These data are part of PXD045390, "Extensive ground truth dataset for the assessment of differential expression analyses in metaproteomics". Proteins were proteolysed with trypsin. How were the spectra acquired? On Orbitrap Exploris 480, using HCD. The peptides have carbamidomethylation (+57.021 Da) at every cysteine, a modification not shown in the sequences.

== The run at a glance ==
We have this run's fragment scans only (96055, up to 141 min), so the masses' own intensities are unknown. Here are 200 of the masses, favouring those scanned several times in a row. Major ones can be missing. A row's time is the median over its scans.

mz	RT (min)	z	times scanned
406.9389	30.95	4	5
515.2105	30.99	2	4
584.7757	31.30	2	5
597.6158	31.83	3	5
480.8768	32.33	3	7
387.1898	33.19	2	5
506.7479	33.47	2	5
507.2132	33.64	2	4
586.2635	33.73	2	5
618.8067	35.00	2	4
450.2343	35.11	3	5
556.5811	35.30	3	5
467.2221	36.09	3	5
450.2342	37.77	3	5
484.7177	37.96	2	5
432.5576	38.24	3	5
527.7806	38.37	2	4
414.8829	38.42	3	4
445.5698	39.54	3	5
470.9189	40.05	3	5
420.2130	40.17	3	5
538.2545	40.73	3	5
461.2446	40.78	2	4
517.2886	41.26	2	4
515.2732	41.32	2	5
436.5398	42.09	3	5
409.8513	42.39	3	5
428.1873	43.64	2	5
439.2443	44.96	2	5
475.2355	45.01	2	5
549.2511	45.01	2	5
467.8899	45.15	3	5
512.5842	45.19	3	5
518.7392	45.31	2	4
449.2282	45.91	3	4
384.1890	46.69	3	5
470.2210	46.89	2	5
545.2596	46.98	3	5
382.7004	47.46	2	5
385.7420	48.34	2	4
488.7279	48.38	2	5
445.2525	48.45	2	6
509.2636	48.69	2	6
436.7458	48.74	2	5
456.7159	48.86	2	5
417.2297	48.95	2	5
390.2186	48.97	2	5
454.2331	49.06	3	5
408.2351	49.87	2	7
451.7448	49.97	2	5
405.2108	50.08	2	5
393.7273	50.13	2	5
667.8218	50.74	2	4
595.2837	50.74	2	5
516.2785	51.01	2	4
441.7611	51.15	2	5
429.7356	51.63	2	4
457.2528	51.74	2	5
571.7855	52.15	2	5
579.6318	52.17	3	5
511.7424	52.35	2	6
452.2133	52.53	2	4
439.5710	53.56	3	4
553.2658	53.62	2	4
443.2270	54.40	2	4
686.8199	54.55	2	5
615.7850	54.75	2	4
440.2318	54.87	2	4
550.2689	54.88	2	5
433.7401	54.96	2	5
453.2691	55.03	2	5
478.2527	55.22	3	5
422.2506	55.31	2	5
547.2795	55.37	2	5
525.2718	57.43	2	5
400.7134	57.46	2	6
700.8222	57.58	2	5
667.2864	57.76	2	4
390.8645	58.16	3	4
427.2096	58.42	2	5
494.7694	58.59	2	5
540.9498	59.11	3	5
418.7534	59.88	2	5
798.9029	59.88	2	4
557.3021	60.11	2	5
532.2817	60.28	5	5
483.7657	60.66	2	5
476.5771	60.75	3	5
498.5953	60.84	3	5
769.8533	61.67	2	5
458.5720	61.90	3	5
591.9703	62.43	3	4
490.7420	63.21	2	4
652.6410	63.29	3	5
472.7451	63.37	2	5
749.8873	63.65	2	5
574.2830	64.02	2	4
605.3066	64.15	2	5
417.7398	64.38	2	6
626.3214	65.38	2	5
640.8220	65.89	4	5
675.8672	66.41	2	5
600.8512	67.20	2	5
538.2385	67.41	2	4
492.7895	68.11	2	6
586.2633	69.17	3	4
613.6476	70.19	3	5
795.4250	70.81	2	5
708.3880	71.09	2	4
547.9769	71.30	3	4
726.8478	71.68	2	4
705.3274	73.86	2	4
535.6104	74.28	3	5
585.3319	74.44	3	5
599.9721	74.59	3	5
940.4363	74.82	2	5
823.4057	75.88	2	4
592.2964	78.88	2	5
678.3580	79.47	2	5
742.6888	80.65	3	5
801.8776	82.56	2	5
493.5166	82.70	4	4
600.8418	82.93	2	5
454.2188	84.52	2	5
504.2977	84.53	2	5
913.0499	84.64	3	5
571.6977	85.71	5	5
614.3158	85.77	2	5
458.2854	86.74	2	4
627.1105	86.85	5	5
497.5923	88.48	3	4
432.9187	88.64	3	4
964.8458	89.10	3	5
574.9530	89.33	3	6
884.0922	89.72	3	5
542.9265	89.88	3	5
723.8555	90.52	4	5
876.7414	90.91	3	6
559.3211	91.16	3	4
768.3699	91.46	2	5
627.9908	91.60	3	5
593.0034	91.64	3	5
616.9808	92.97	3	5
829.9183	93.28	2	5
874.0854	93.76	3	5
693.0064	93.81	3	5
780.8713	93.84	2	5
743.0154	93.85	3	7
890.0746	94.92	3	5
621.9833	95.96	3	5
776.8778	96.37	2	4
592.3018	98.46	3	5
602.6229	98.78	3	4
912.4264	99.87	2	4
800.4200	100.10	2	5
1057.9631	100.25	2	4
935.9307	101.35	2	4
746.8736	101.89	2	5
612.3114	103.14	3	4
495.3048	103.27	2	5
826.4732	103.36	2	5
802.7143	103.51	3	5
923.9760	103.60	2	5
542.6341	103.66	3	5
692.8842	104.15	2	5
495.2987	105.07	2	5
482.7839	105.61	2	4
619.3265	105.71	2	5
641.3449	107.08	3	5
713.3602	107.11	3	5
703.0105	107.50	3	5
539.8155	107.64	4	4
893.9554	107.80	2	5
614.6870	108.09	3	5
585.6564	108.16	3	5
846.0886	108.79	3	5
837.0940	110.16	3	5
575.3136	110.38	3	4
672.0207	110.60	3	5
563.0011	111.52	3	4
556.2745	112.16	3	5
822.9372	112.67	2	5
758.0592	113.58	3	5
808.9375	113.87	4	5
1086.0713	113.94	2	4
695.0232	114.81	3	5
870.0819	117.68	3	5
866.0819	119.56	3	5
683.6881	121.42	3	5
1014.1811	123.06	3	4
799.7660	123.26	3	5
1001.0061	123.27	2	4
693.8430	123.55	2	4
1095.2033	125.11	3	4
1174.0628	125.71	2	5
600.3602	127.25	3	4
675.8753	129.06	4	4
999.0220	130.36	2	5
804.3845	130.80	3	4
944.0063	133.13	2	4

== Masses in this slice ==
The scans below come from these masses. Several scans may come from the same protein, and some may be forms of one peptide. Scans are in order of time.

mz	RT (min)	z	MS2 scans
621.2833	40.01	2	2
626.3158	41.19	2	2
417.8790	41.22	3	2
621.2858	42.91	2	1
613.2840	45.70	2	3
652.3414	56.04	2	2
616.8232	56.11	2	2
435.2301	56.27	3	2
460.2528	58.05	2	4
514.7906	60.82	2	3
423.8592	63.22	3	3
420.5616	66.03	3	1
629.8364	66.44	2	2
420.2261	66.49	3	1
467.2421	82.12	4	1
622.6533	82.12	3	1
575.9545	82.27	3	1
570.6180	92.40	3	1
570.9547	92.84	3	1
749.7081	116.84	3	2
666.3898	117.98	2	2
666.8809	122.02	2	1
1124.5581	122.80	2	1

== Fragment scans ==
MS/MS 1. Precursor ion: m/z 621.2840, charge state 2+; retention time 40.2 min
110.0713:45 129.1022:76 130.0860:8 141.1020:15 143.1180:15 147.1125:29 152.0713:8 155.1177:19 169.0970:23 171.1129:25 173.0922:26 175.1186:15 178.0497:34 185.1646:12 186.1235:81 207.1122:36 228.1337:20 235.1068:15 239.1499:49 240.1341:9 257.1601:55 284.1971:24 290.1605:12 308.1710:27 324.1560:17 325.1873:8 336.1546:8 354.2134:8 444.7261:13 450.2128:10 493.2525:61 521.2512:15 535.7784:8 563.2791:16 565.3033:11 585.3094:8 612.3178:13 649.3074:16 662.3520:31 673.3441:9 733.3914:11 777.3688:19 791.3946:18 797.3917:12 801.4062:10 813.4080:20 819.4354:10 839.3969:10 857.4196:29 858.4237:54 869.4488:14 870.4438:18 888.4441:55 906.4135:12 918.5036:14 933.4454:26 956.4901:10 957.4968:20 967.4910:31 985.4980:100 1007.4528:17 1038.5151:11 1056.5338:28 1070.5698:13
Candidates, best first:
1) SFTEQQAQM[Oxidation]R (strong)
From: Carbon flux regulator (aniA, Q1MAD3, Rhizobium johnstonii)
Ion assignments: a2 = 207.1122; y6 = 777.3688; y8 = 1007.4528; y5 = 649.3074; b2 = 235.1068; y1 = 175.1186; y4 = 521.2512; y7 = 906.4135; y3 = 450.2128; b3 = 336.1546; y5-CH4SO = 585.3094

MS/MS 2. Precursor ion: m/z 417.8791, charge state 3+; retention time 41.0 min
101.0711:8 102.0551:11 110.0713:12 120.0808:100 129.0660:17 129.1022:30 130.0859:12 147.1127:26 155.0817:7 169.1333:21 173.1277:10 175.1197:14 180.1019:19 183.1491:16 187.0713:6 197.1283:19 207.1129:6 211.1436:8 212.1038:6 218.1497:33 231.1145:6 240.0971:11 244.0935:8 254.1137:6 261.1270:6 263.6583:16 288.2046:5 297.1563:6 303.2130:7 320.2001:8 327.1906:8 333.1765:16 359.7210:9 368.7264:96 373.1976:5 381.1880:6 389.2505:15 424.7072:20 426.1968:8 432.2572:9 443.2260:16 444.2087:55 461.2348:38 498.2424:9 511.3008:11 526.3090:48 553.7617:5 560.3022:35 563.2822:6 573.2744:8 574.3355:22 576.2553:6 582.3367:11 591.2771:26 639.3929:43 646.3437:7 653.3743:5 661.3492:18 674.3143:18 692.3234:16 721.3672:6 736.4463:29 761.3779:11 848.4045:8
Candidates, best first:
1) KGEEFTVQDAK (very strong)
From: Carbon flux regulator (aniA, Q1MAD3, Rhizobium johnstonii)
Ion assignments: F immonium = 120.0808; b4 = 444.2087; y4 = 461.2348; y5 = 560.3022; y2 = 218.1497; y1-H2O = 129.1022; y1 = 147.1127; b5 = 591.2771; b6-H2O = 674.3143; y6 = 661.3492; b6 = 692.3234; y4-H2O = 443.2260; y3 = 333.1765; y1-NH3 = 130.0859; E immonium = 102.0551; Q immonium = 101.0711; b4-H2O = 426.1968; b3-H2O = 297.1563; a5 = 563.2822
Apparently also in the isolation window: VPLHTLR (2+), giving y1 = 175.1197; b2 = 197.1283; y2 = 288.2046; y3 = 389.2505; y4 = 526.3090; y5 = 639.3929; y6 = 736.4463

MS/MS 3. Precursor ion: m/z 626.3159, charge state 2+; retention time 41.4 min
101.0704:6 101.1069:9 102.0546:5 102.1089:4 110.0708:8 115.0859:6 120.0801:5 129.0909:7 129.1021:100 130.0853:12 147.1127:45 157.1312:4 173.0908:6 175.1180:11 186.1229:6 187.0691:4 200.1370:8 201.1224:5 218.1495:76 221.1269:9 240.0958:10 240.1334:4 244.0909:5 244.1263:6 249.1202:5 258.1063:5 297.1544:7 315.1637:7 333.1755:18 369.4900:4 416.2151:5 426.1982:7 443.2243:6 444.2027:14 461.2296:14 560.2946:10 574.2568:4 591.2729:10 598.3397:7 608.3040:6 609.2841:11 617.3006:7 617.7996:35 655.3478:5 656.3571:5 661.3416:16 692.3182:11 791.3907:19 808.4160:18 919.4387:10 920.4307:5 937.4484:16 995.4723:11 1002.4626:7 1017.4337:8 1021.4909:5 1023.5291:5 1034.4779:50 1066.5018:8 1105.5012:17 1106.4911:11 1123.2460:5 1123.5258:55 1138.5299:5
The same neutral mass as scan 2, at another charge and at about the same time. Recurring here: that scan's b5, b6, y1, y2, y3, y4, y5 and y6.
Candidates, best first:
1) KGEEFTVQDAK (very strong)
From: Carbon flux regulator (aniA, Q1MAD3, Rhizobium johnstonii)
Ion assignments: y1-H2O = 129.1021; y2 = 218.1495; y10 = 1123.5258; b9 = 1034.4779; y1 = 147.1127; p-NH3²⁺ = 617.7996; b7 = 791.3907; y3 = 333.1755; y7 = 808.4160; b10 = 1105.5012; y6 = 661.3416; y8 = 937.4484; b4 = 444.2027; y4 = 461.2296; y1-NH3 = 130.0853; b6 = 692.3182; y10-NH3 = 1106.4911; b8 = 919.4387; y5 = 560.2946; b5 = 591.2729; int(FT-CO) = 221.1269; a1 = 101.1069; y9 = 1066.5018; b9-NH3 = 1017.4337; y2-H2O = 200.1370; b3-H2O = 297.1544; p-H2O²⁺ = 617.3006; b3 = 315.1637; b4-H2O = 426.1982; b2 = 186.1229; y4-H2O = 443.2243; Q immonium = 101.0704; y2-NH3 = 201.1224; int(FT) = 249.1202; E immonium = 102.0546; int(QD) = 244.0909; F immonium = 120.0801; y8-NH3 = 920.4307; b5-NH3 = 574.2568; int(GE) = 187.0691

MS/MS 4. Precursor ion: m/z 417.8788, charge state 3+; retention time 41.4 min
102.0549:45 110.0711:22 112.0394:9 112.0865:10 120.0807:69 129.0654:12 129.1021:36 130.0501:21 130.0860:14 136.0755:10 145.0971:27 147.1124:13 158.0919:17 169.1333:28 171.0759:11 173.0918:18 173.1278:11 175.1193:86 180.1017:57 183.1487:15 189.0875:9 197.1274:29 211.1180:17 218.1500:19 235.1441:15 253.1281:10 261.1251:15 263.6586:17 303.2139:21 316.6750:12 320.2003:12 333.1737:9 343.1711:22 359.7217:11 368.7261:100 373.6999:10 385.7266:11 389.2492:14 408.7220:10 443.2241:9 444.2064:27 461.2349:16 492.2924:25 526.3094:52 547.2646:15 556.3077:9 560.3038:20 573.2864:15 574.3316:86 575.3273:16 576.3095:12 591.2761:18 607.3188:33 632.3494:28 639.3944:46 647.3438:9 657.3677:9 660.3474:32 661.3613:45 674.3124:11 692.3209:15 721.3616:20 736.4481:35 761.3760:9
Same precursor as scan 2 and at about the same time. Shared peaks include scan 2's b4, b5, b6, y1, y2, y3, y4 and y5.
Candidates, best first:
1) KGEEFTVQDAK (very strong)
From: Carbon flux regulator (aniA, Q1MAD3, Rhizobium johnstonii)
Ion assignments: F immonium = 120.0807; E immonium = 102.0549; y1-H2O = 129.1021; b4 = 444.2064; y5 = 560.3038; y2 = 218.1500; b5 = 591.2761; y4 = 461.2349; b6 = 692.3209; y1-NH3 = 130.0860; y1 = 147.1124; b6-H2O = 674.3124; y4-H2O = 443.2241; y3 = 333.1737
Apparently also in the isolation window: VPLHTLR (2+), giving y1 = 175.1193; b2 = 197.1274; y3 = 389.2492; y4 = 526.3094; y5 = 639.3944; y6 = 736.4481

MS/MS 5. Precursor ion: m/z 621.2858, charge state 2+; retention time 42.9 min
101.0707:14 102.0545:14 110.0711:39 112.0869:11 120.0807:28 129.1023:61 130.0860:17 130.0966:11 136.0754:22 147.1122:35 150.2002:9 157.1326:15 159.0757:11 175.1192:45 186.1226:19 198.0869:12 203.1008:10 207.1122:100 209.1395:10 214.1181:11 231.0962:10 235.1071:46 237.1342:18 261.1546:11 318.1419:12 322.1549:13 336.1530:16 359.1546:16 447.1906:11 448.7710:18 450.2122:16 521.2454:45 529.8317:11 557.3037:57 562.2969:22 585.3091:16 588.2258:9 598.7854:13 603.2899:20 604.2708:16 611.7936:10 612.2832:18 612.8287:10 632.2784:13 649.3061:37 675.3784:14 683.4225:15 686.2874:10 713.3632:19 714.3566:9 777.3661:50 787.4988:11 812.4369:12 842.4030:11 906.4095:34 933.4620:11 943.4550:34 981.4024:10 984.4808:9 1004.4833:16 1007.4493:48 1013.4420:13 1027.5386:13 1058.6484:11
The same precursor as scan 1, but 3 min later. Recurring here: that scan's b3, y1, y3, y4, y5, y6, y7 and y8.
Candidates, best first:
1) SFTEQQAQM[Oxidation]R (very strong)
From: Carbon flux regulator (aniA, Q1MAD3, Rhizobium johnstonii)
Ion assignments: a2 = 207.1122; y6 = 777.3661; y8 = 1007.4493; b2 = 235.1071; y4 = 521.2454; y1 = 175.1192; y5 = 649.3061; y7 = 906.4095; y8-CH4SO = 943.4550; F immonium = 120.0807; y6-CH4SO = 713.3632; p-H2O²⁺ = 612.2832; y3 = 450.2122; int(TEQ) = 359.1546; y5-CH4SO = 585.3091; b3 = 336.1530; Q immonium = 101.0707; E immonium = 102.0545; y5-NH3 = 632.2784; y2 = 322.1549; b3-H2O = 318.1419; R-NH3 immonium = 112.0869; b4-H2O = 447.1906; int(TE) = 231.0962; int(TE-CO) = 203.1008

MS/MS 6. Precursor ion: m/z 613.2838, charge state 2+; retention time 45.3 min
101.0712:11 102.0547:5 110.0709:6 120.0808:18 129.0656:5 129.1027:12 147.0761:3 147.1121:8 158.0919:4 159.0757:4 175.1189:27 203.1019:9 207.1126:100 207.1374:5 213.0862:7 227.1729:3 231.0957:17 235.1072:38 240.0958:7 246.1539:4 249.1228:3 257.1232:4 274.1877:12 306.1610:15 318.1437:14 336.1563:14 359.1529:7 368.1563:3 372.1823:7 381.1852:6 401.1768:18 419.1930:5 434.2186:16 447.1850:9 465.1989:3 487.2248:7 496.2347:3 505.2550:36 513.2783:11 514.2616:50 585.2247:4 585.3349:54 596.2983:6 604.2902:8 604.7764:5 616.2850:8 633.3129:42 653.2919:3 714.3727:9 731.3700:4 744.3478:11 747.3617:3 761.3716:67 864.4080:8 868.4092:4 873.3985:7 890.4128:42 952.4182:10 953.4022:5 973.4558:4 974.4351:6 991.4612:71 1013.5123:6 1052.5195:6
Compared with scan 1, this peptide measures about 16.00 Da lighter. Recurring here: that scan's b2, b3 and y1. Shifted by that mass: scan 1's y3 to 434.2186, y4 to 505.2550, y5 to 633.3129, y6 to 761.3716, y7 to 890.4128.
Candidates, best first:
1) SFTEQQAQMR (very strong)
From: Carbon flux regulator (aniA, Q1MAD3, Rhizobium johnstonii)
Ion assignments: a2 = 207.1126; y8 = 991.4612; y6 = 761.3716; y7 = 890.4128; y5 = 633.3129; b2 = 235.1072; y4 = 505.2550; y1 = 175.1189; F immonium = 120.0808; int(TE) = 231.0957; y3 = 434.2186; y2 = 306.1610; b3 = 336.1563; b3-H2O = 318.1437; y6-NH3 = 744.3478; Q immonium = 101.0712; int(TE-CO) = 203.1019; b4-H2O = 447.1850; y5-NH3 = 616.2850; int(TE-H2O) = 213.0862; y8-H2O²⁺ = 487.2248; int(TEQ) = 359.1529; y8-NH3 = 974.4351; y6²⁺ = 381.1852; E immonium = 102.0547; p-NH3²⁺ = 604.7764; int(QQ) = 257.1232; y8-H2O = 973.4558; y1-NH3 = 158.0919; y8²⁺ = 496.2347; b4 = 465.1989; int(FT) = 249.1228

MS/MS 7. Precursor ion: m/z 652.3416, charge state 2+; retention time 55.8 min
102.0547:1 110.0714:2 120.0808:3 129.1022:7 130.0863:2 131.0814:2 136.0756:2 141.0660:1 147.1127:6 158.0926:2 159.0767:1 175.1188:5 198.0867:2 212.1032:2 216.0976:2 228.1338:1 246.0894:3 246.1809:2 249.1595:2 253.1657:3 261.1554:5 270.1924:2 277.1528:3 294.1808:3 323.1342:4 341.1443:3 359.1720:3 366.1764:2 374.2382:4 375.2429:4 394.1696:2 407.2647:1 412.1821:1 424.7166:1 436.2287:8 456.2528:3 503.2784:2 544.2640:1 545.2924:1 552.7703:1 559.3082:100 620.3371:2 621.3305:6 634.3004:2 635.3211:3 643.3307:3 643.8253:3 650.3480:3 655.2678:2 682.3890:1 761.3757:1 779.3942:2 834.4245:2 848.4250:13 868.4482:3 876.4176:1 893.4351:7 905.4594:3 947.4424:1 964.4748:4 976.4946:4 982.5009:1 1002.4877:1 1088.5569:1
Candidates, best first:
1) ADIRPSVEGGFR (strong)
From: UTP--glucose-1-phosphate uridylyltransferase (exoN, Q1MBW3, Rhizobium johnstonii)
Ion assignments: y10²⁺ = 559.3082; y8 = 848.4250; y4 = 436.2287; y1 = 175.1188; b10-H2O = 964.4748; b4 = 456.2528; F immonium = 120.0808; p-NH3²⁺ = 643.8253; p-H2O²⁺ = 643.3307; b8 = 868.4482; int(IR) = 270.1924; y1-NH3 = 158.0926; b10 = 982.5009; y8²⁺ = 424.7166; a2 = 159.0767; E immonium = 102.0547

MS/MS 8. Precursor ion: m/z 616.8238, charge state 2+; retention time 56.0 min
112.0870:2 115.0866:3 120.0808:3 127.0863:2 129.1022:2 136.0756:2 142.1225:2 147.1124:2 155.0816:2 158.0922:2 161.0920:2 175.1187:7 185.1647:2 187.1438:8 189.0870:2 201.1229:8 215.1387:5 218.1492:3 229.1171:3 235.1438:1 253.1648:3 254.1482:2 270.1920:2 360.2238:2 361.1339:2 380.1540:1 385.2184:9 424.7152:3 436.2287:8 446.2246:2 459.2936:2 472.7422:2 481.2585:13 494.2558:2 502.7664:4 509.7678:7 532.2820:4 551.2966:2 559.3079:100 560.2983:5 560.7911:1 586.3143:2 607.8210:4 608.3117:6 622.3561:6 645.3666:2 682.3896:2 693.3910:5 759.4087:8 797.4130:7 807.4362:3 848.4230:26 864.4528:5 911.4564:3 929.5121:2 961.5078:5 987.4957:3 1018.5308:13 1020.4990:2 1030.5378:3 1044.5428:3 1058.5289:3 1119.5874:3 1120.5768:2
Compared with scan 7, the neutral mass is about 71.04 Da lighter. Shared peaks include scan 7's y1, y4, y8, y8²⁺ and y10²⁺. Shifted by that mass: that scan's b4 to 385.2184 (b3 here), b8 to 797.4130 (b7 here), b10 to 911.4564 (b9 here).
Candidates, best first:
1) DIRPSVEGGFR (very strong)
From: UTP--glucose-1-phosphate uridylyltransferase (exoN, Q1MBW3, Rhizobium johnstonii)
Ion assignments: y10²⁺ = 559.3079; y8 = 848.4230; b3 = 385.2184; y4 = 436.2287; a2 = 201.1229; y1 = 175.1187; b7 = 797.4130; p-NH3²⁺ = 608.3117; p-H2O²⁺ = 607.8210; y9²⁺ = 502.7664; F immonium = 120.0808; b9 = 911.4564; b10 = 1058.5289; y9-NH3 = 987.4957; b2 = 229.1171; y8²⁺ = 424.7152; y1-NH3 = 158.0922; y9-NH3²⁺ = 494.2558; int(IR) = 270.1920; R-NH3 immonium = 112.0870; b5-H2O = 551.2966

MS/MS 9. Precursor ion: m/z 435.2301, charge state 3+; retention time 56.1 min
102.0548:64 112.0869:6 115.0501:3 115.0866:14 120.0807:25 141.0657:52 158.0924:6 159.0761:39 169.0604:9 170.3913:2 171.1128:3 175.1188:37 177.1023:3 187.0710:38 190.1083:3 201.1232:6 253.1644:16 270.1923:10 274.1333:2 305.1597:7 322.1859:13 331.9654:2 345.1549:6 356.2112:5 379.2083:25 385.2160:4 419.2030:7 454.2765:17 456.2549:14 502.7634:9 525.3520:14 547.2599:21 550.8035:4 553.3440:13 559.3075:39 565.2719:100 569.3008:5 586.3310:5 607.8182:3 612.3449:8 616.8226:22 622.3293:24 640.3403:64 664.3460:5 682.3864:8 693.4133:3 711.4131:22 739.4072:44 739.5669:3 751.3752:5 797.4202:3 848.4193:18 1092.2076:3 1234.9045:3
Same neutral mass as scan 7, at another charge and at about the same time. Shared peaks include scan 7's b4, y1, y8 and y10²⁺.
Candidates, best first:
1) ADIRPSVEGGFR (very strong)
From: UTP--glucose-1-phosphate uridylyltransferase (exoN, Q1MBW3, Rhizobium johnstonii)
Ion assignments: y5 = 565.2719; E immonium = 102.0548; b6 = 640.3403; b7 = 739.4072; a2 = 159.0761; y10²⁺ = 559.3075; b2 = 187.0710; y1 = 175.1188; y3 = 379.2083; F immonium = 120.0807; b6-H2O = 622.3293; y11²⁺ = 616.8226; a7 = 711.4131; y5-H2O = 547.2599; y8 = 848.4193; int(IRPS) = 454.2765; b4 = 456.2549; y2 = 322.1859; int(IR) = 270.1923; b2-H2O = 169.0604; y9²⁺ = 502.7634; a6 = 612.3449; y2-NH3 = 305.1597; y4-NH3 = 419.2030; R-NH3 immonium = 112.0869; y1-NH3 = 158.0924; y7 = 751.3752; y6 = 664.3460; int(DIR) = 385.2160; y3²⁺ = 190.1083; y11-H2O²⁺ = 607.8182; int(GG) = 115.0501; y5-H2O²⁺ = 274.1333

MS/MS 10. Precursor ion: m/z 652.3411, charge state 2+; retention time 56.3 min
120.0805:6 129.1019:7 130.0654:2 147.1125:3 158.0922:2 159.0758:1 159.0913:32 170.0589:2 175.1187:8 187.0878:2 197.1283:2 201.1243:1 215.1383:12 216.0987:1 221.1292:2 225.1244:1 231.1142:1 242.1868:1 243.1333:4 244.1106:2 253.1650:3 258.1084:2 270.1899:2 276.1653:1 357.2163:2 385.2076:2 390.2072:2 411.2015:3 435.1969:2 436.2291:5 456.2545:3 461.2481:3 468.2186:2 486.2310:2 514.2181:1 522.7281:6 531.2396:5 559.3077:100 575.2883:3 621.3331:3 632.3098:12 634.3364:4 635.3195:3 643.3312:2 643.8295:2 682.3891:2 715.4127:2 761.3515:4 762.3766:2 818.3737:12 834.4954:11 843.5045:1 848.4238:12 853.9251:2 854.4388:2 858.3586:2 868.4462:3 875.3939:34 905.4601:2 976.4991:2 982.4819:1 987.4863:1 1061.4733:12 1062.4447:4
Same neutral mass as scan 9, at another charge and at about the same time. The peaks in common include scan 9's b4, y1, y8 and y10²⁺.
Candidates, best first:
1) ADIRPSVEGGFR (strong)
From: UTP--glucose-1-phosphate uridylyltransferase (exoN, Q1MBW3, Rhizobium johnstonii)
Ion assignments: y10²⁺ = 559.3077; y8 = 848.4238; y1 = 175.1187; F immonium = 120.0805; y4 = 436.2291; b8 = 868.4462; b4 = 456.2545; p-NH3²⁺ = 643.8295; p-H2O²⁺ = 643.3312; y1-NH3 = 158.0922; a2 = 159.0758
Apparently also in the isolation window: ELWGGEGNANTR (2+), giving b2 = 243.1333; y2 = 276.1653; y3 = 390.2072; y4 = 461.2481; b4 = 486.2310; y5 = 575.2883; y6 = 632.3098; y7 = 761.3515; y8 = 818.3737; y9 = 875.3939; y10 = 1061.4733

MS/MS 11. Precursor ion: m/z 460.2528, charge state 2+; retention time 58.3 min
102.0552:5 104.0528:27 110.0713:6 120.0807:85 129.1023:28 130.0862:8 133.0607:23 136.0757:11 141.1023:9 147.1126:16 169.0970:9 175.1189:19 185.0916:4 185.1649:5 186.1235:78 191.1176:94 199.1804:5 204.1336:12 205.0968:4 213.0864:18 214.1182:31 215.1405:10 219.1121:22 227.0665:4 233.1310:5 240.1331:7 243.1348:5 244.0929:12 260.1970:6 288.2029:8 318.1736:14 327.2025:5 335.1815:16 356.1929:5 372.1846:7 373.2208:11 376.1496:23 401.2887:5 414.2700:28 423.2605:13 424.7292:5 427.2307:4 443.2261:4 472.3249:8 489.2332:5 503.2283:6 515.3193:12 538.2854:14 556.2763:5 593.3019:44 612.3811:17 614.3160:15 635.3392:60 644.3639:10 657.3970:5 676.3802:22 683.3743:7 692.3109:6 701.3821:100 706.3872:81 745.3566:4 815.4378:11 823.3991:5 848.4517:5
Candidates, best first:
1) AFGETPLGK (strong)
From: Carbon flux regulator (aniA, Q1MAD3, Rhizobium johnstonii)
Ion assignments: y7 = 701.3821; a2 = 191.1176; F immonium = 120.0807; y2-H2O = 186.1235; y1-H2O = 129.1023; y4 = 414.2700; b2 = 219.1121; y1 = 147.1126; y5 = 515.3193; y2 = 204.1336; y6 = 644.3639; y1-NH3 = 130.0862; y7-H2O = 683.3743; y8²⁺ = 424.7292; y8 = 848.4517; E immonium = 102.0552
Apparently also in the isolation window: LEKGEGMPDYLK (3+), giving b2 = 243.1348; y2 = 260.1970; y3 = 423.2605; y4 = 538.2854; b6 = 614.3160; y5 = 635.3392; b7 = 745.3566; y7 = 823.3991

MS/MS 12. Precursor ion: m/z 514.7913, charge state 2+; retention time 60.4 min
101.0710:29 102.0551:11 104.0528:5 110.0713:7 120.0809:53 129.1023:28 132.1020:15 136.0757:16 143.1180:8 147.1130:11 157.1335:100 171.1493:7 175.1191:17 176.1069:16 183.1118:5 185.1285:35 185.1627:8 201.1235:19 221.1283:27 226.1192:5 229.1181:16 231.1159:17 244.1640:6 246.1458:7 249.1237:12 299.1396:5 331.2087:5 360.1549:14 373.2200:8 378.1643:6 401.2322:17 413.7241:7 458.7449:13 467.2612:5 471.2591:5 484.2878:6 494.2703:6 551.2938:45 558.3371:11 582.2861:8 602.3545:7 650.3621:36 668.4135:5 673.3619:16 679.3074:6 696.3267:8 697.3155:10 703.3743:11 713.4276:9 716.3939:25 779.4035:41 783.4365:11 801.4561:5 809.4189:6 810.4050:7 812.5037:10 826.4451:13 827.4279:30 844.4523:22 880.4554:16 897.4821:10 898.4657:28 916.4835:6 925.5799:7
Candidates, best first:
1) ALQNKLDNL (very strong)
From: Carbon flux regulator (aniA, Q1MAD3, Rhizobium johnstonii)
Ion assignments: a2 = 157.1335; b2 = 185.1285; y7-NH3 = 827.4279; Q immonium = 101.0710; y6 = 716.3939; y7 = 844.4523; b8-NH3 = 880.4554; y2-NH3 = 229.1181; y1 = 132.1020; y7-H2O = 826.4451; b7 = 783.4365; b8 = 897.4821; y7-H2O²⁺ = 413.7241; y5 = 602.3545; y2 = 246.1458; int(LQNK) = 484.2878; b6 = 668.4135; int(NKLD) = 471.2591
Apparently also in the isolation window: FTEVGYVGR (2+), giving y1 = 175.1191; b2 = 249.1237; y3 = 331.2087; b3 = 378.1643; y4 = 494.2703; y5 = 551.2938; y6 = 650.3621; b6 = 697.3155; y7 = 779.4035

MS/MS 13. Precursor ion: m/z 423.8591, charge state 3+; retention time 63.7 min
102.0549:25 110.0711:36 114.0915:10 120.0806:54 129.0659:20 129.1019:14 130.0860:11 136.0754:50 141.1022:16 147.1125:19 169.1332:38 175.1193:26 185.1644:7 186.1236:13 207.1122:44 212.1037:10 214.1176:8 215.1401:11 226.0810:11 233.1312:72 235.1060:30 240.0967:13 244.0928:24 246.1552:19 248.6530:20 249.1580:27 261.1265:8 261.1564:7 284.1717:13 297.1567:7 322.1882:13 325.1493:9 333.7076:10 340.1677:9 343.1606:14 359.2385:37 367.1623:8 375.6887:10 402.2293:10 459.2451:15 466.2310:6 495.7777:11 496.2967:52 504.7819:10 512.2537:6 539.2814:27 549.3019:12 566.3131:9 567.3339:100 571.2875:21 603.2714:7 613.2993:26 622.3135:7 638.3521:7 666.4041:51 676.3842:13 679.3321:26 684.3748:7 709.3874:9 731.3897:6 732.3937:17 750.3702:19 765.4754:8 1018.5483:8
Candidates, best first:
1) EQDFAGYHFR (very strong)
From: UTP--glucose-1-phosphate uridylyltransferase (exoN, Q1MBW3, Rhizobium johnstonii)
Ion assignments: F immonium = 120.0806; Y immonium = 136.0754; H immonium = 110.0711; y1 = 175.1193; y5 = 679.3321; a1 = 102.0549; y6 = 750.3702; y3 = 459.2451; y2 = 322.1882; b2-H2O = 240.0967; y6²⁺ = 375.6887; y5²⁺ = 340.1677; y4 = 622.3135
Apparently also in the isolation window: M[Oxidation]IENVVAHLAR (3+), giving y2 = 246.1552; b2 = 261.1265; y3 = 359.2385; y4 = 496.2967; y5 = 567.3339; y6 = 666.4041; y7 = 765.4754

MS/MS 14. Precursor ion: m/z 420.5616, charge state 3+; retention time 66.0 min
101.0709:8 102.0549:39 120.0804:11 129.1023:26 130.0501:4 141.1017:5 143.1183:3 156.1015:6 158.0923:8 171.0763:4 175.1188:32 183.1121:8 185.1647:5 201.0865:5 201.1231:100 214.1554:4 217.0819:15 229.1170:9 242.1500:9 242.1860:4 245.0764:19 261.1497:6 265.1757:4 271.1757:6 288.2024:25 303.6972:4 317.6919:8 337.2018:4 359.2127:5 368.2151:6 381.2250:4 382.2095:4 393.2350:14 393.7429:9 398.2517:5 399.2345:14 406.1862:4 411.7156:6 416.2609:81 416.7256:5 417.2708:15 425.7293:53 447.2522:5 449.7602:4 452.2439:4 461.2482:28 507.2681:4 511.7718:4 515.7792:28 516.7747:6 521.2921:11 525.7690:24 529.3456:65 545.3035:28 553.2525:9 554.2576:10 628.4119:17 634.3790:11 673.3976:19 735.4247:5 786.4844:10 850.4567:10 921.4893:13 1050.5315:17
Candidates, best first:
1) DIDELKEQLR via the M+1 peak (very strong)
From: Carbon flux regulator (aniA, Q1MAD3, Rhizobium johnstonii)
Ion assignments: a2 = 201.1231; y3 = 416.2609; E immonium = 102.0549; y1 = 175.1188; y4 = 545.3035; y8²⁺ = 515.7792; y2 = 288.2024; y5 = 673.3976; int(DE) = 245.0764; int(DE-CO) = 217.0819; y3-NH3 = 399.2345; y6 = 786.4844; int(QL) = 242.1500; b2 = 229.1170; y6²⁺ = 393.7429; Q immonium = 101.0709; y1-NH3 = 158.0923; y2-NH3 = 271.1757; y3-H2O = 398.2517; int(QL-CO) = 214.1554; int(LK) = 242.1860; y5²⁺ = 337.2018; y8-NH3²⁺ = 507.2681

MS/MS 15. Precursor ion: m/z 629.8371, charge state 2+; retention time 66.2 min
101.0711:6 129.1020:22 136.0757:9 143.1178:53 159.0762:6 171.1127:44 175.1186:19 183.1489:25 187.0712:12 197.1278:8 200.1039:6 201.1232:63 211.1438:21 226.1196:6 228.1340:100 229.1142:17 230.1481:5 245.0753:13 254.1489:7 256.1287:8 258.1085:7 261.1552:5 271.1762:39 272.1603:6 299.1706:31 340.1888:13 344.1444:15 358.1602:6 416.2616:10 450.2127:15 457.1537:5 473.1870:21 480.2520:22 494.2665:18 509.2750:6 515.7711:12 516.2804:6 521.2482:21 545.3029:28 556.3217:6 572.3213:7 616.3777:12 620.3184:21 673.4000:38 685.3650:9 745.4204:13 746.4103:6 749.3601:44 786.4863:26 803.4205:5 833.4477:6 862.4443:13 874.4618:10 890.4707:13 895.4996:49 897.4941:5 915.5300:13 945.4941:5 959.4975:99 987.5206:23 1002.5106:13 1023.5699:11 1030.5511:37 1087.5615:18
Candidates, best first:
1) DIDELKEQLR (very strong)
From: Carbon flux regulator (aniA, Q1MAD3, Rhizobium johnstonii)
Ion assignments: a2 = 201.1232; y2-NH3 = 271.1762; y5 = 673.4000; y8 = 1030.5511; y4 = 545.3029; y6 = 786.4863; b4 = 473.1870; y1 = 175.1186; b3 = 344.1444; y7 = 915.5300; y3 = 416.2616; y9²⁺ = 572.3213; int(IDE) = 358.1602; Q immonium = 101.0711
Apparently also in the isolation window: AVGAPIEVAGM[Oxidation]AR (2+), giving b2 = 171.1127; b3 = 228.1340; b4 = 299.1706; y4 = 450.2127; y5 = 521.2482; y6 = 620.3184; y7 = 749.3601; y8 = 862.4443; y9 = 959.4975; y11 = 1087.5615

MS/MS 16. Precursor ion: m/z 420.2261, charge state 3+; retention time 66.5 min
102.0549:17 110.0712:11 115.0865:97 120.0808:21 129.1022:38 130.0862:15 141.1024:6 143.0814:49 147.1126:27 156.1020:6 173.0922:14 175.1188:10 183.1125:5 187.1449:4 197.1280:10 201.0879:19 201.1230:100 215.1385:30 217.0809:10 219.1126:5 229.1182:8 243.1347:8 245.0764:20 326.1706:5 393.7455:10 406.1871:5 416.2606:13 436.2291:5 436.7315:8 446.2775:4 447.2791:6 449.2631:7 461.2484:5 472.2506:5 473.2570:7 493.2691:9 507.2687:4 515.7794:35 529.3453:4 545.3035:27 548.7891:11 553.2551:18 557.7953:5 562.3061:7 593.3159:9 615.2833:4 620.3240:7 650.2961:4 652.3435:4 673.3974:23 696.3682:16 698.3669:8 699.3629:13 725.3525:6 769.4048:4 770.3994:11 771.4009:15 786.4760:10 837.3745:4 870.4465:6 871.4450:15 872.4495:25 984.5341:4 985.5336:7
Same neutral mass as scan 15, at another charge and at about the same time. Recurring here: scan 15's y1, y3, y4, y5 and y6.
Candidates, best first:
1) DIDELKEQLR (very strong)
From: Carbon flux regulator (aniA, Q1MAD3, Rhizobium johnstonii)
Ion assignments: a2 = 201.1230; y8²⁺ = 515.7794; y4 = 545.3035; y5 = 673.3974; E immonium = 102.0549; y3 = 416.2606; y1 = 175.1188; y6 = 786.4760; y6²⁺ = 393.7455; b2 = 229.1182; y7-H2O²⁺ = 449.2631; y8-NH3²⁺ = 507.2687

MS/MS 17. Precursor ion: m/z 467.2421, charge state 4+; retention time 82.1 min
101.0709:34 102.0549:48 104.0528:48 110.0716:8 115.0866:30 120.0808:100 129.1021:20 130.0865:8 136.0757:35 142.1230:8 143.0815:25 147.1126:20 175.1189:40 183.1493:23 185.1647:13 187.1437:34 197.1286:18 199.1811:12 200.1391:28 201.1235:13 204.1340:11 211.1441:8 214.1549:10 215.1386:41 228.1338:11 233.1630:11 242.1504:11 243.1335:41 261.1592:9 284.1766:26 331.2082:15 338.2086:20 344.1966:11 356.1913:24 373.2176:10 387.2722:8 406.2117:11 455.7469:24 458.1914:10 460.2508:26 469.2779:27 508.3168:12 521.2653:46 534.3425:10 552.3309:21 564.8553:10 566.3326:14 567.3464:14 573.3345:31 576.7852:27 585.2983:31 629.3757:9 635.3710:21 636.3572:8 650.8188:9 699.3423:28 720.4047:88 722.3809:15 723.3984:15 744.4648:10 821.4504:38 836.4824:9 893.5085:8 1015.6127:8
Candidates, best first:
1) NLQLPMQMVEDHVRR (very strong)
From: Carbon flux regulator (aniA, Q1MAD3, Rhizobium johnstonii)
Ion assignments: M immonium = 104.0528; E immonium = 102.0549; y8²⁺ = 521.2653; y1 = 175.1189; Q immonium = 101.0709; y9²⁺ = 585.2983; y11²⁺ = 699.3423; a2 = 200.1391; b4 = 469.2779; y9-NH3²⁺ = 576.7852; y4²⁺ = 284.1766; y7²⁺ = 455.7469; b3 = 356.1913; b5 = 566.3326; y4 = 567.3464; y6²⁺ = 406.2117; b2 = 228.1338; y10²⁺ = 650.8188; H immonium = 110.0716

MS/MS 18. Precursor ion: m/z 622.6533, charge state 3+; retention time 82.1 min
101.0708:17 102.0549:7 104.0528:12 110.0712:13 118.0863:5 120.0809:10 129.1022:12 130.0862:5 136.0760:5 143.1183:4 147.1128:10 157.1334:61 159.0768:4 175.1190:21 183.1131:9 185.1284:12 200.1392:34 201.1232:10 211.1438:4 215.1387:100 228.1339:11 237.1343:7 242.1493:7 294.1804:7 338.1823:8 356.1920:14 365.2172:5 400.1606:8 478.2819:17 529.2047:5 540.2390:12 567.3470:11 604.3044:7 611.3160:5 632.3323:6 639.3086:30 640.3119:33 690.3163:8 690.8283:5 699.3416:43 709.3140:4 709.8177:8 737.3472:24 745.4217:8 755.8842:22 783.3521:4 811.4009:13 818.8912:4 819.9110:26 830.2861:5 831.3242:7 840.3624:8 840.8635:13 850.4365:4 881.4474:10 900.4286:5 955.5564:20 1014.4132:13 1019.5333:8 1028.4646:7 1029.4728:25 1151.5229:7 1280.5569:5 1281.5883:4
Same neutral mass as scan 17, in a different charge state and at about the same time. The peaks in common include that scan's b2, b3, y1, y4 and y11²⁺.
Candidates, best first:
1) NLQLPMQMVEDHVRR (strong)
From: Carbon flux regulator (aniA, Q1MAD3, Rhizobium johnstonii)
Ion assignments: y11²⁺ = 699.3416; a2 = 200.1392; y13²⁺ = 819.9110; y12²⁺ = 755.8842; y1 = 175.1190; Q immonium = 101.0708; b3 = 356.1920; H immonium = 110.0712; M immonium = 104.0528; b2 = 228.1339; y4 = 567.3470; b3-H2O = 338.1823; E immonium = 102.0549; y11-NH3²⁺ = 690.8283; b11-H2O = 1281.5883
Apparently also in the isolation window: AIDFHEGDEIDEQAFK (3+), giving y1 = 147.1128; b2 = 185.1284; y2 = 294.1804; y3 = 365.2172; y6 = 737.3472; b9 = 1014.4132; y10 = 1151.5229; y11 = 1280.5569

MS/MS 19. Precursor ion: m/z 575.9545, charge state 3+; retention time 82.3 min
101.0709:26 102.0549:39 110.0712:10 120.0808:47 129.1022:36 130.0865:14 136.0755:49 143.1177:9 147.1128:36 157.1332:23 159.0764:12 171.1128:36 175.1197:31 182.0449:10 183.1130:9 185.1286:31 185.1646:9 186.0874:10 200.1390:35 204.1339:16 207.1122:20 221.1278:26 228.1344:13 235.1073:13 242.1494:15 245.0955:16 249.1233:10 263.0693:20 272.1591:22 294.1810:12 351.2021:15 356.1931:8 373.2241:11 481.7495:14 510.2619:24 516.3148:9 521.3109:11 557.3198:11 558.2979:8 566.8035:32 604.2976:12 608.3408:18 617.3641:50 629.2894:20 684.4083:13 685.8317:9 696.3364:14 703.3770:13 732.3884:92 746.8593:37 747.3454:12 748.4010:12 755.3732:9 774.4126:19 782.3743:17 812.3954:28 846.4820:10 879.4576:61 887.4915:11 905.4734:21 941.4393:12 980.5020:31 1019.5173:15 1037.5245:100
Candidates, best first:
1) IALQGTEAEGM[Oxidation]SNLFK via the M+1 peak (strong)
From: Large ribosomal subunit protein uL10 (rplJ, Q1MIF1, Rhizobium johnstonii)
Ion assignments: F immonium = 120.0808; E immonium = 102.0549; y1 = 147.1128; y1-H2O = 129.1022; b2 = 185.1286; y7 = 812.3954; Q immonium = 101.0709; a2 = 157.1332; y5 = 608.3408; y3²⁺ = 204.1339; y1-NH3 = 130.0865; y7-CH4SO = 748.4010; y2 = 294.1810; y8 = 941.4393; y4 = 521.3109; y6 = 755.3732
Apparently also in the isolation window: IGTFDTELVR (2+), giving b2 = 171.1128; y1 = 175.1197; b3 = 272.1591; y4 = 516.3148; y5 = 617.3641; y6 = 732.3884; y7 = 879.4576; y8 = 980.5020; y9 = 1037.5245

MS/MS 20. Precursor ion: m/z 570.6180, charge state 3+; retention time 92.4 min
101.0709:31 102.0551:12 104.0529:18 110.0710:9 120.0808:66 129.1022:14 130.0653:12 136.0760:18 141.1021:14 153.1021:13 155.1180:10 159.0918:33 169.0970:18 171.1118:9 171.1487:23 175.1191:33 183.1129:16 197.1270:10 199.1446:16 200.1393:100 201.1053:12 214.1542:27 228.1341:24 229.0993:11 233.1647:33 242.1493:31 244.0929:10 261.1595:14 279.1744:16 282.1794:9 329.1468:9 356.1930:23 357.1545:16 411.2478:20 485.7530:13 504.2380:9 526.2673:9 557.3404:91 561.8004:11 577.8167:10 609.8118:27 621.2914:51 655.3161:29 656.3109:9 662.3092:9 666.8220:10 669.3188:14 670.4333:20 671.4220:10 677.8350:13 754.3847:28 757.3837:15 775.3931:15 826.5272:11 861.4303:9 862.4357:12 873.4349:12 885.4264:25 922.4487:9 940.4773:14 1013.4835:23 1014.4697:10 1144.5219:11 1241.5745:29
Against scan 18, the neutral mass is about 156.11 Da lighter. Shared peaks include scan 18's b2, b3 and y1. Shifted by that mass, divided by the ion's charge: that scan's y4 to 411.2478 (y3 here), y11²⁺ to 621.2914 (y10²⁺ here), y12²⁺ to 677.8350 (y11²⁺ here).
Candidates, best first:
1) NLQLPMQMVEDHVR (very strong)
From: Carbon flux regulator (aniA, Q1MAD3, Rhizobium johnstonii)
Ion assignments: a2 = 200.1393; y10²⁺ = 621.2914; y1 = 175.1191; Q immonium = 101.0709; y5 = 655.3161; y10 = 1241.5745; y6 = 754.3847; y7 = 885.4264; b2 = 228.1341; b3 = 356.1930; y8 = 1013.4835; y3 = 411.2478; M immonium = 104.0529; y11-NH3²⁺ = 669.3188; y11²⁺ = 677.8350; E immonium = 102.0551; y9 = 1144.5219; H immonium = 110.0710

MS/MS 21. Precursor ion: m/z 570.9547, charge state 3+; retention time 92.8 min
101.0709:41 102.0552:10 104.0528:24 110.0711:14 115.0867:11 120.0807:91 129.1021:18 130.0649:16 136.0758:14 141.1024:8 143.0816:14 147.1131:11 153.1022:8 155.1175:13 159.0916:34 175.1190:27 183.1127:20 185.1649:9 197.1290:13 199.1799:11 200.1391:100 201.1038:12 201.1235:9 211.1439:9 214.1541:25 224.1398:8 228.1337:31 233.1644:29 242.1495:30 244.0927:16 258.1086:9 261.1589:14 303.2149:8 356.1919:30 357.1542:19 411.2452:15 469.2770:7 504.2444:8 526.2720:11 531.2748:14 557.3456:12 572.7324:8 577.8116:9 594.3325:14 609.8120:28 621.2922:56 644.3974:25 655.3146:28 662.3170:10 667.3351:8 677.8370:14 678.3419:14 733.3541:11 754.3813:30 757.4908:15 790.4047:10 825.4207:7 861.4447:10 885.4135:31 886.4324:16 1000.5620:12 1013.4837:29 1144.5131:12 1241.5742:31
Candidates, best first:
1) NLQLPMQMVEDHVR via the M+1 peak (very strong)
From: Carbon flux regulator (aniA, Q1MAD3, Rhizobium johnstonii)
Ion assignments: a2 = 200.1391; y10²⁺ = 621.2922; Q immonium = 101.0709; y10 = 1241.5742; y7 = 885.4135; b2 = 228.1337; b3 = 356.1919; y6 = 754.3813; int(LQ) = 242.1495; y8 = 1013.4837; y5 = 655.3146; y1 = 175.1190; int(LQ-CO) = 214.1541; M immonium = 104.0528; y3 = 411.2452; y11²⁺+i = 678.3419; H immonium = 110.0711; y11²⁺ = 677.8370; y9 = 1144.5131; y4 = 526.2720; y12-NH3²⁺ = 733.3541; E immonium = 102.0552; int(LP) = 211.1439; b4 = 469.2770; b7 = 825.4207

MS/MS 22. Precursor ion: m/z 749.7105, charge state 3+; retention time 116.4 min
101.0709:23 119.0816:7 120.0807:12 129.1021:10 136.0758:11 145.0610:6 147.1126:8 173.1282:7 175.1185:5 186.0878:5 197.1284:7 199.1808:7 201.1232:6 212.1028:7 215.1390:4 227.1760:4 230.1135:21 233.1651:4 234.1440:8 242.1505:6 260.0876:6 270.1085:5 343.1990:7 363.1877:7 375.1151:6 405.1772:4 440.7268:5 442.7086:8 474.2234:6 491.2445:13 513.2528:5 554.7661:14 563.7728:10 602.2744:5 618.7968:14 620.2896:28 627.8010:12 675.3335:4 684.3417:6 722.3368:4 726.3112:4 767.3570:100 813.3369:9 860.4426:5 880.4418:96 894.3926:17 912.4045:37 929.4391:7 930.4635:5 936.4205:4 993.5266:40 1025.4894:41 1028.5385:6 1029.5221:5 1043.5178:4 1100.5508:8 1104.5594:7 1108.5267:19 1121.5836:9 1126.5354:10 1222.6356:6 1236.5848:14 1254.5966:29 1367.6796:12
Candidates, best first:
1) SGDDITHSVLTQIIFEQESK (very strong)
From: Carbon flux regulator (aniA, Q1MAD3, Rhizobium johnstonii)
Ion assignments: y6 = 767.3570; y7 = 880.4418; b10 = 1025.4894; y8 = 993.5266; b9 = 912.4045; b12 = 1254.5966; y5 = 620.2896; Q immonium = 101.0709; int(TQ) = 230.1135; b11-H2O = 1108.5267; b9-H2O = 894.3926; b12-H2O = 1236.5848; b11-H2O²⁺ = 554.7661; b12-H2O²⁺ = 618.7968; y4 = 491.2445; F immonium = 120.0807; b13 = 1367.6796; b12²⁺ = 627.8010; b11²⁺ = 563.7728; y1-H2O = 129.1021; b11 = 1126.5354; y9 = 1121.5836; b8 = 813.3369; y2 = 234.1440; y1 = 147.1126; y3 = 363.1877; int(TQ-H2O) = 212.1028; int(IT-H2O) = 197.1284; int(LTQ) = 343.1990; int(II-CO) = 199.1808; y9-NH3 = 1104.5594; int(QI) = 242.1505; b2 = 145.0610; b4 = 375.1151; y10 = 1222.6356; y4-NH3 = 474.2234; b3 = 260.0876; b13²⁺ = 684.3417; b10²⁺ = 513.2528; y5-H2O = 602.2744; y7²⁺ = 440.7268; b13-H2O²⁺ = 675.3335; int(IT) = 215.1390; int(FEQ) = 405.1772; int(II) = 227.1760; b7 = 726.3112; y18-NH3²⁺ = 1043.5178

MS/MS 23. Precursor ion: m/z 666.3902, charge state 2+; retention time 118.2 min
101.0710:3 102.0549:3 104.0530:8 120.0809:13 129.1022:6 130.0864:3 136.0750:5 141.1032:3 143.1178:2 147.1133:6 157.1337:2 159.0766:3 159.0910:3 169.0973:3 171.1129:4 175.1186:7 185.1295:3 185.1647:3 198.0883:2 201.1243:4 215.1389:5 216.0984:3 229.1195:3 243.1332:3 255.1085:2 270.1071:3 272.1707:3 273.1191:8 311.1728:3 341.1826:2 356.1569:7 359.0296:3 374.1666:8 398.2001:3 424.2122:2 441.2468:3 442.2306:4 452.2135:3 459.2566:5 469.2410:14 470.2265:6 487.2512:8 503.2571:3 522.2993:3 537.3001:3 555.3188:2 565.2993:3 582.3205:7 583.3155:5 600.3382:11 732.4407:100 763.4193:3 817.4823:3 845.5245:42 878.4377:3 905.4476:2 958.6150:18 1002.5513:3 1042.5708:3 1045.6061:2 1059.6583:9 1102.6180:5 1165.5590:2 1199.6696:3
Candidates, best first:
1) TGNTLLPISFLR (very strong)
From: Carbon flux regulator (aniA, Q1MAD3, Rhizobium johnstonii)
Ion assignments: y6 = 732.4407; y7 = 845.5245; y8 = 958.6150; b5-H2O = 469.2410; F immonium = 120.0809; b6 = 600.3382; y9 = 1059.6583; b3 = 273.1191; b4 = 374.1666; b5 = 487.2512; b6-H2O = 582.3205; y1 = 175.1186; b4-H2O = 356.1569; b5-NH3 = 470.2265; a5 = 459.2566; int(TL) = 215.1389; int(IS) = 201.1243; b2 = 159.0766; int(NT) = 216.0984; y4 = 522.2993; b3-H2O = 255.1085; int(NT-H2O) = 198.0883

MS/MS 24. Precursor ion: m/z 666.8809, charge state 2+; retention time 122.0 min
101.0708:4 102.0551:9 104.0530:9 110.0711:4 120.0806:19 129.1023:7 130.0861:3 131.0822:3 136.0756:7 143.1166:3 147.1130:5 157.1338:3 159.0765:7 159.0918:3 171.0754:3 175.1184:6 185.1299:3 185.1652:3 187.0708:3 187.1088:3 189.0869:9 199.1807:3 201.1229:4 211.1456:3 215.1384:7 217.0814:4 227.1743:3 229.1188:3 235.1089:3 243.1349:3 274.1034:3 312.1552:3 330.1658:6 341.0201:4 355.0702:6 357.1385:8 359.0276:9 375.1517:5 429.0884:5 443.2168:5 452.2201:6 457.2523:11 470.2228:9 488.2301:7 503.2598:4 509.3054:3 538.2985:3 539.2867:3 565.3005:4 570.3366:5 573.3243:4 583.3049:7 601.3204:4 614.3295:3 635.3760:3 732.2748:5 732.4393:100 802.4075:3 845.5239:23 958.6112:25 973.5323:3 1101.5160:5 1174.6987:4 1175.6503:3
Against scan 23, the neutral mass is about 0.98 Da heavier. The peaks in common include scan 23's b2, y1, y6, y7 and y8. Shifted by that mass: scan 23's b3 to 274.1034, b4 to 375.1517, b5 to 488.2301, b6 to 601.3204.
Candidates, best first:
1) TGN[Deamidated]TLLPISFLR (very strong)
From: Carbon flux regulator (aniA, Q1MAD3, Rhizobium johnstonii)
Ion assignments: y6 = 732.4393; y8 = 958.6112; y7 = 845.5239; F immonium = 120.0806; b5-H2O = 470.2228; int(N[Deamidated]T-CO) = 189.0869; b4-H2O = 357.1385; b2 = 159.0765; b6-H2O = 583.3049; b5 = 488.2301; int(TL) = 215.1384; y1 = 175.1184; int(N[Deamidated]TL) = 330.1658; b4 = 375.1517; int(N[Deamidated]T) = 217.0814; int(IS) = 201.1229; a6 = 573.3243; b6 = 601.3204; b3 = 274.1034; int(LL-CO) = 199.1807; int(LL) = 227.1743; int(SF) = 235.1089; int(LP) = 211.1456; a2 = 131.0822; int(N[Deamidated]TL-H2O) = 312.1552

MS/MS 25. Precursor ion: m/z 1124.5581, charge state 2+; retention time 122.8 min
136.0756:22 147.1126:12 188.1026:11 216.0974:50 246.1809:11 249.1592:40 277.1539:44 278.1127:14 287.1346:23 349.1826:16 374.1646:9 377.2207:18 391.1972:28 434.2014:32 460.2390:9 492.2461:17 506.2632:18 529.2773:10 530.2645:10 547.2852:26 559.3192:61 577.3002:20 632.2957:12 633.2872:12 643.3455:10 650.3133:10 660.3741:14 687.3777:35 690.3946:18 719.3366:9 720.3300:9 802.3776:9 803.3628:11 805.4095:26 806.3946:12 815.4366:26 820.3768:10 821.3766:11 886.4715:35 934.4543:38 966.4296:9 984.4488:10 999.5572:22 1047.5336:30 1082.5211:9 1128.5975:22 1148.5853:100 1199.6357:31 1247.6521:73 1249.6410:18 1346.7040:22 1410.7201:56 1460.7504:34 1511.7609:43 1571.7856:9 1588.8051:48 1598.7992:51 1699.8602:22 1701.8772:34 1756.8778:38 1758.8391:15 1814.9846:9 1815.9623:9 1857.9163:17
Candidates, best first:
1) LYNTGTSTYVTLEDLAEMVK (very strong)
From: Carbon flux regulator (aniA, Q1MAD3, Rhizobium johnstonii)
Ion assignments: y10 = 1148.5853; y11 = 1247.6521; y12 = 1410.7201; y14 = 1598.7992; int(NT) = 216.0974; b2 = 277.1539; y13 = 1511.7609; a2 = 249.1592; y8 = 934.4543; y16 = 1756.8778; y9 = 1047.5336; b3 = 391.1972; y7 = 805.4095; Y immonium = 136.0756; y15 = 1699.8602; y5 = 577.3002; y3 = 377.2207; y4 = 506.2632; y17 = 1857.9163; b4 = 492.2461; int(YN) = 278.1127; b6-NH3 = 633.2872; y1 = 147.1126; int(NT-CO) = 188.1026; y2 = 246.1809; b6 = 650.3133; b8-H2O = 820.3768; int(NTGT) = 374.1646; b7-H2O = 719.3366; b10-H2O = 1082.5211

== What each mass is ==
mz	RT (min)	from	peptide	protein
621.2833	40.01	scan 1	SFTEQQAQM[Oxidation]R	aniA
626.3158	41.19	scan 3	KGEEFTVQDAK	aniA
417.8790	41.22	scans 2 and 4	KGEEFTVQDAK	aniA
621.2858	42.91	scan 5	SFTEQQAQM[Oxidation]R	aniA
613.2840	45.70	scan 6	SFTEQQAQMR	aniA
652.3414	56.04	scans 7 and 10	ADIRPSVEGGFR	exoN
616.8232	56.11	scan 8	DIRPSVEGGFR	exoN
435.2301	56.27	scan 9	ADIRPSVEGGFR	exoN
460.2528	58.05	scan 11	AFGETPLGK	aniA
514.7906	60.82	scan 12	ALQNKLDNL	aniA
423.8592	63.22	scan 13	EQDFAGYHFR	exoN
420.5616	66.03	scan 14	DIDELKEQLR via the M+1 peak	aniA
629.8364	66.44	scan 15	DIDELKEQLR	aniA
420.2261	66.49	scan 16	DIDELKEQLR	aniA
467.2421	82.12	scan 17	NLQLPMQMVEDHVRR	aniA
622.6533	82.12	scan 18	NLQLPMQMVEDHVRR	aniA
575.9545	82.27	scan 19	IALQGTEAEGM[Oxidation]SNLFK via the M+1 peak	rplJ
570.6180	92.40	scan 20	NLQLPMQMVEDHVR	aniA
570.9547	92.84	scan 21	NLQLPMQMVEDHVR via the M+1 peak	aniA
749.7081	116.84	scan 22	SGDDITHSVLTQIIFEQESK	aniA
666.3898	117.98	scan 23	TGNTLLPISFLR	aniA
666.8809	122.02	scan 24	TGN[Deamidated]TLLPISFLR	aniA
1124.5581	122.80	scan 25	LYNTGTSTYVTLEDLAEMVK	aniA

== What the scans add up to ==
- Scans 1, 2, 3, 4, 5, 6, 11, 12, 14, 15, 16, 17, 18, 20, 21, 22, 23, 24 and 25: 10 peptides of Carbon flux regulator (aniA, Q1MAD3, Rhizobium johnstonii). These scans cover residues 18-80, 104-113, 119-142 and 172-190 of its 190 residues.
- Scans 7, 8, 9, 10 and 13: 3 peptides of UTP--glucose-1-phosphate uridylyltransferase (exoN, Q1MBW3, Rhizobium johnstonii). These scans cover residues 244-253 and 277-288 of its 295 residues.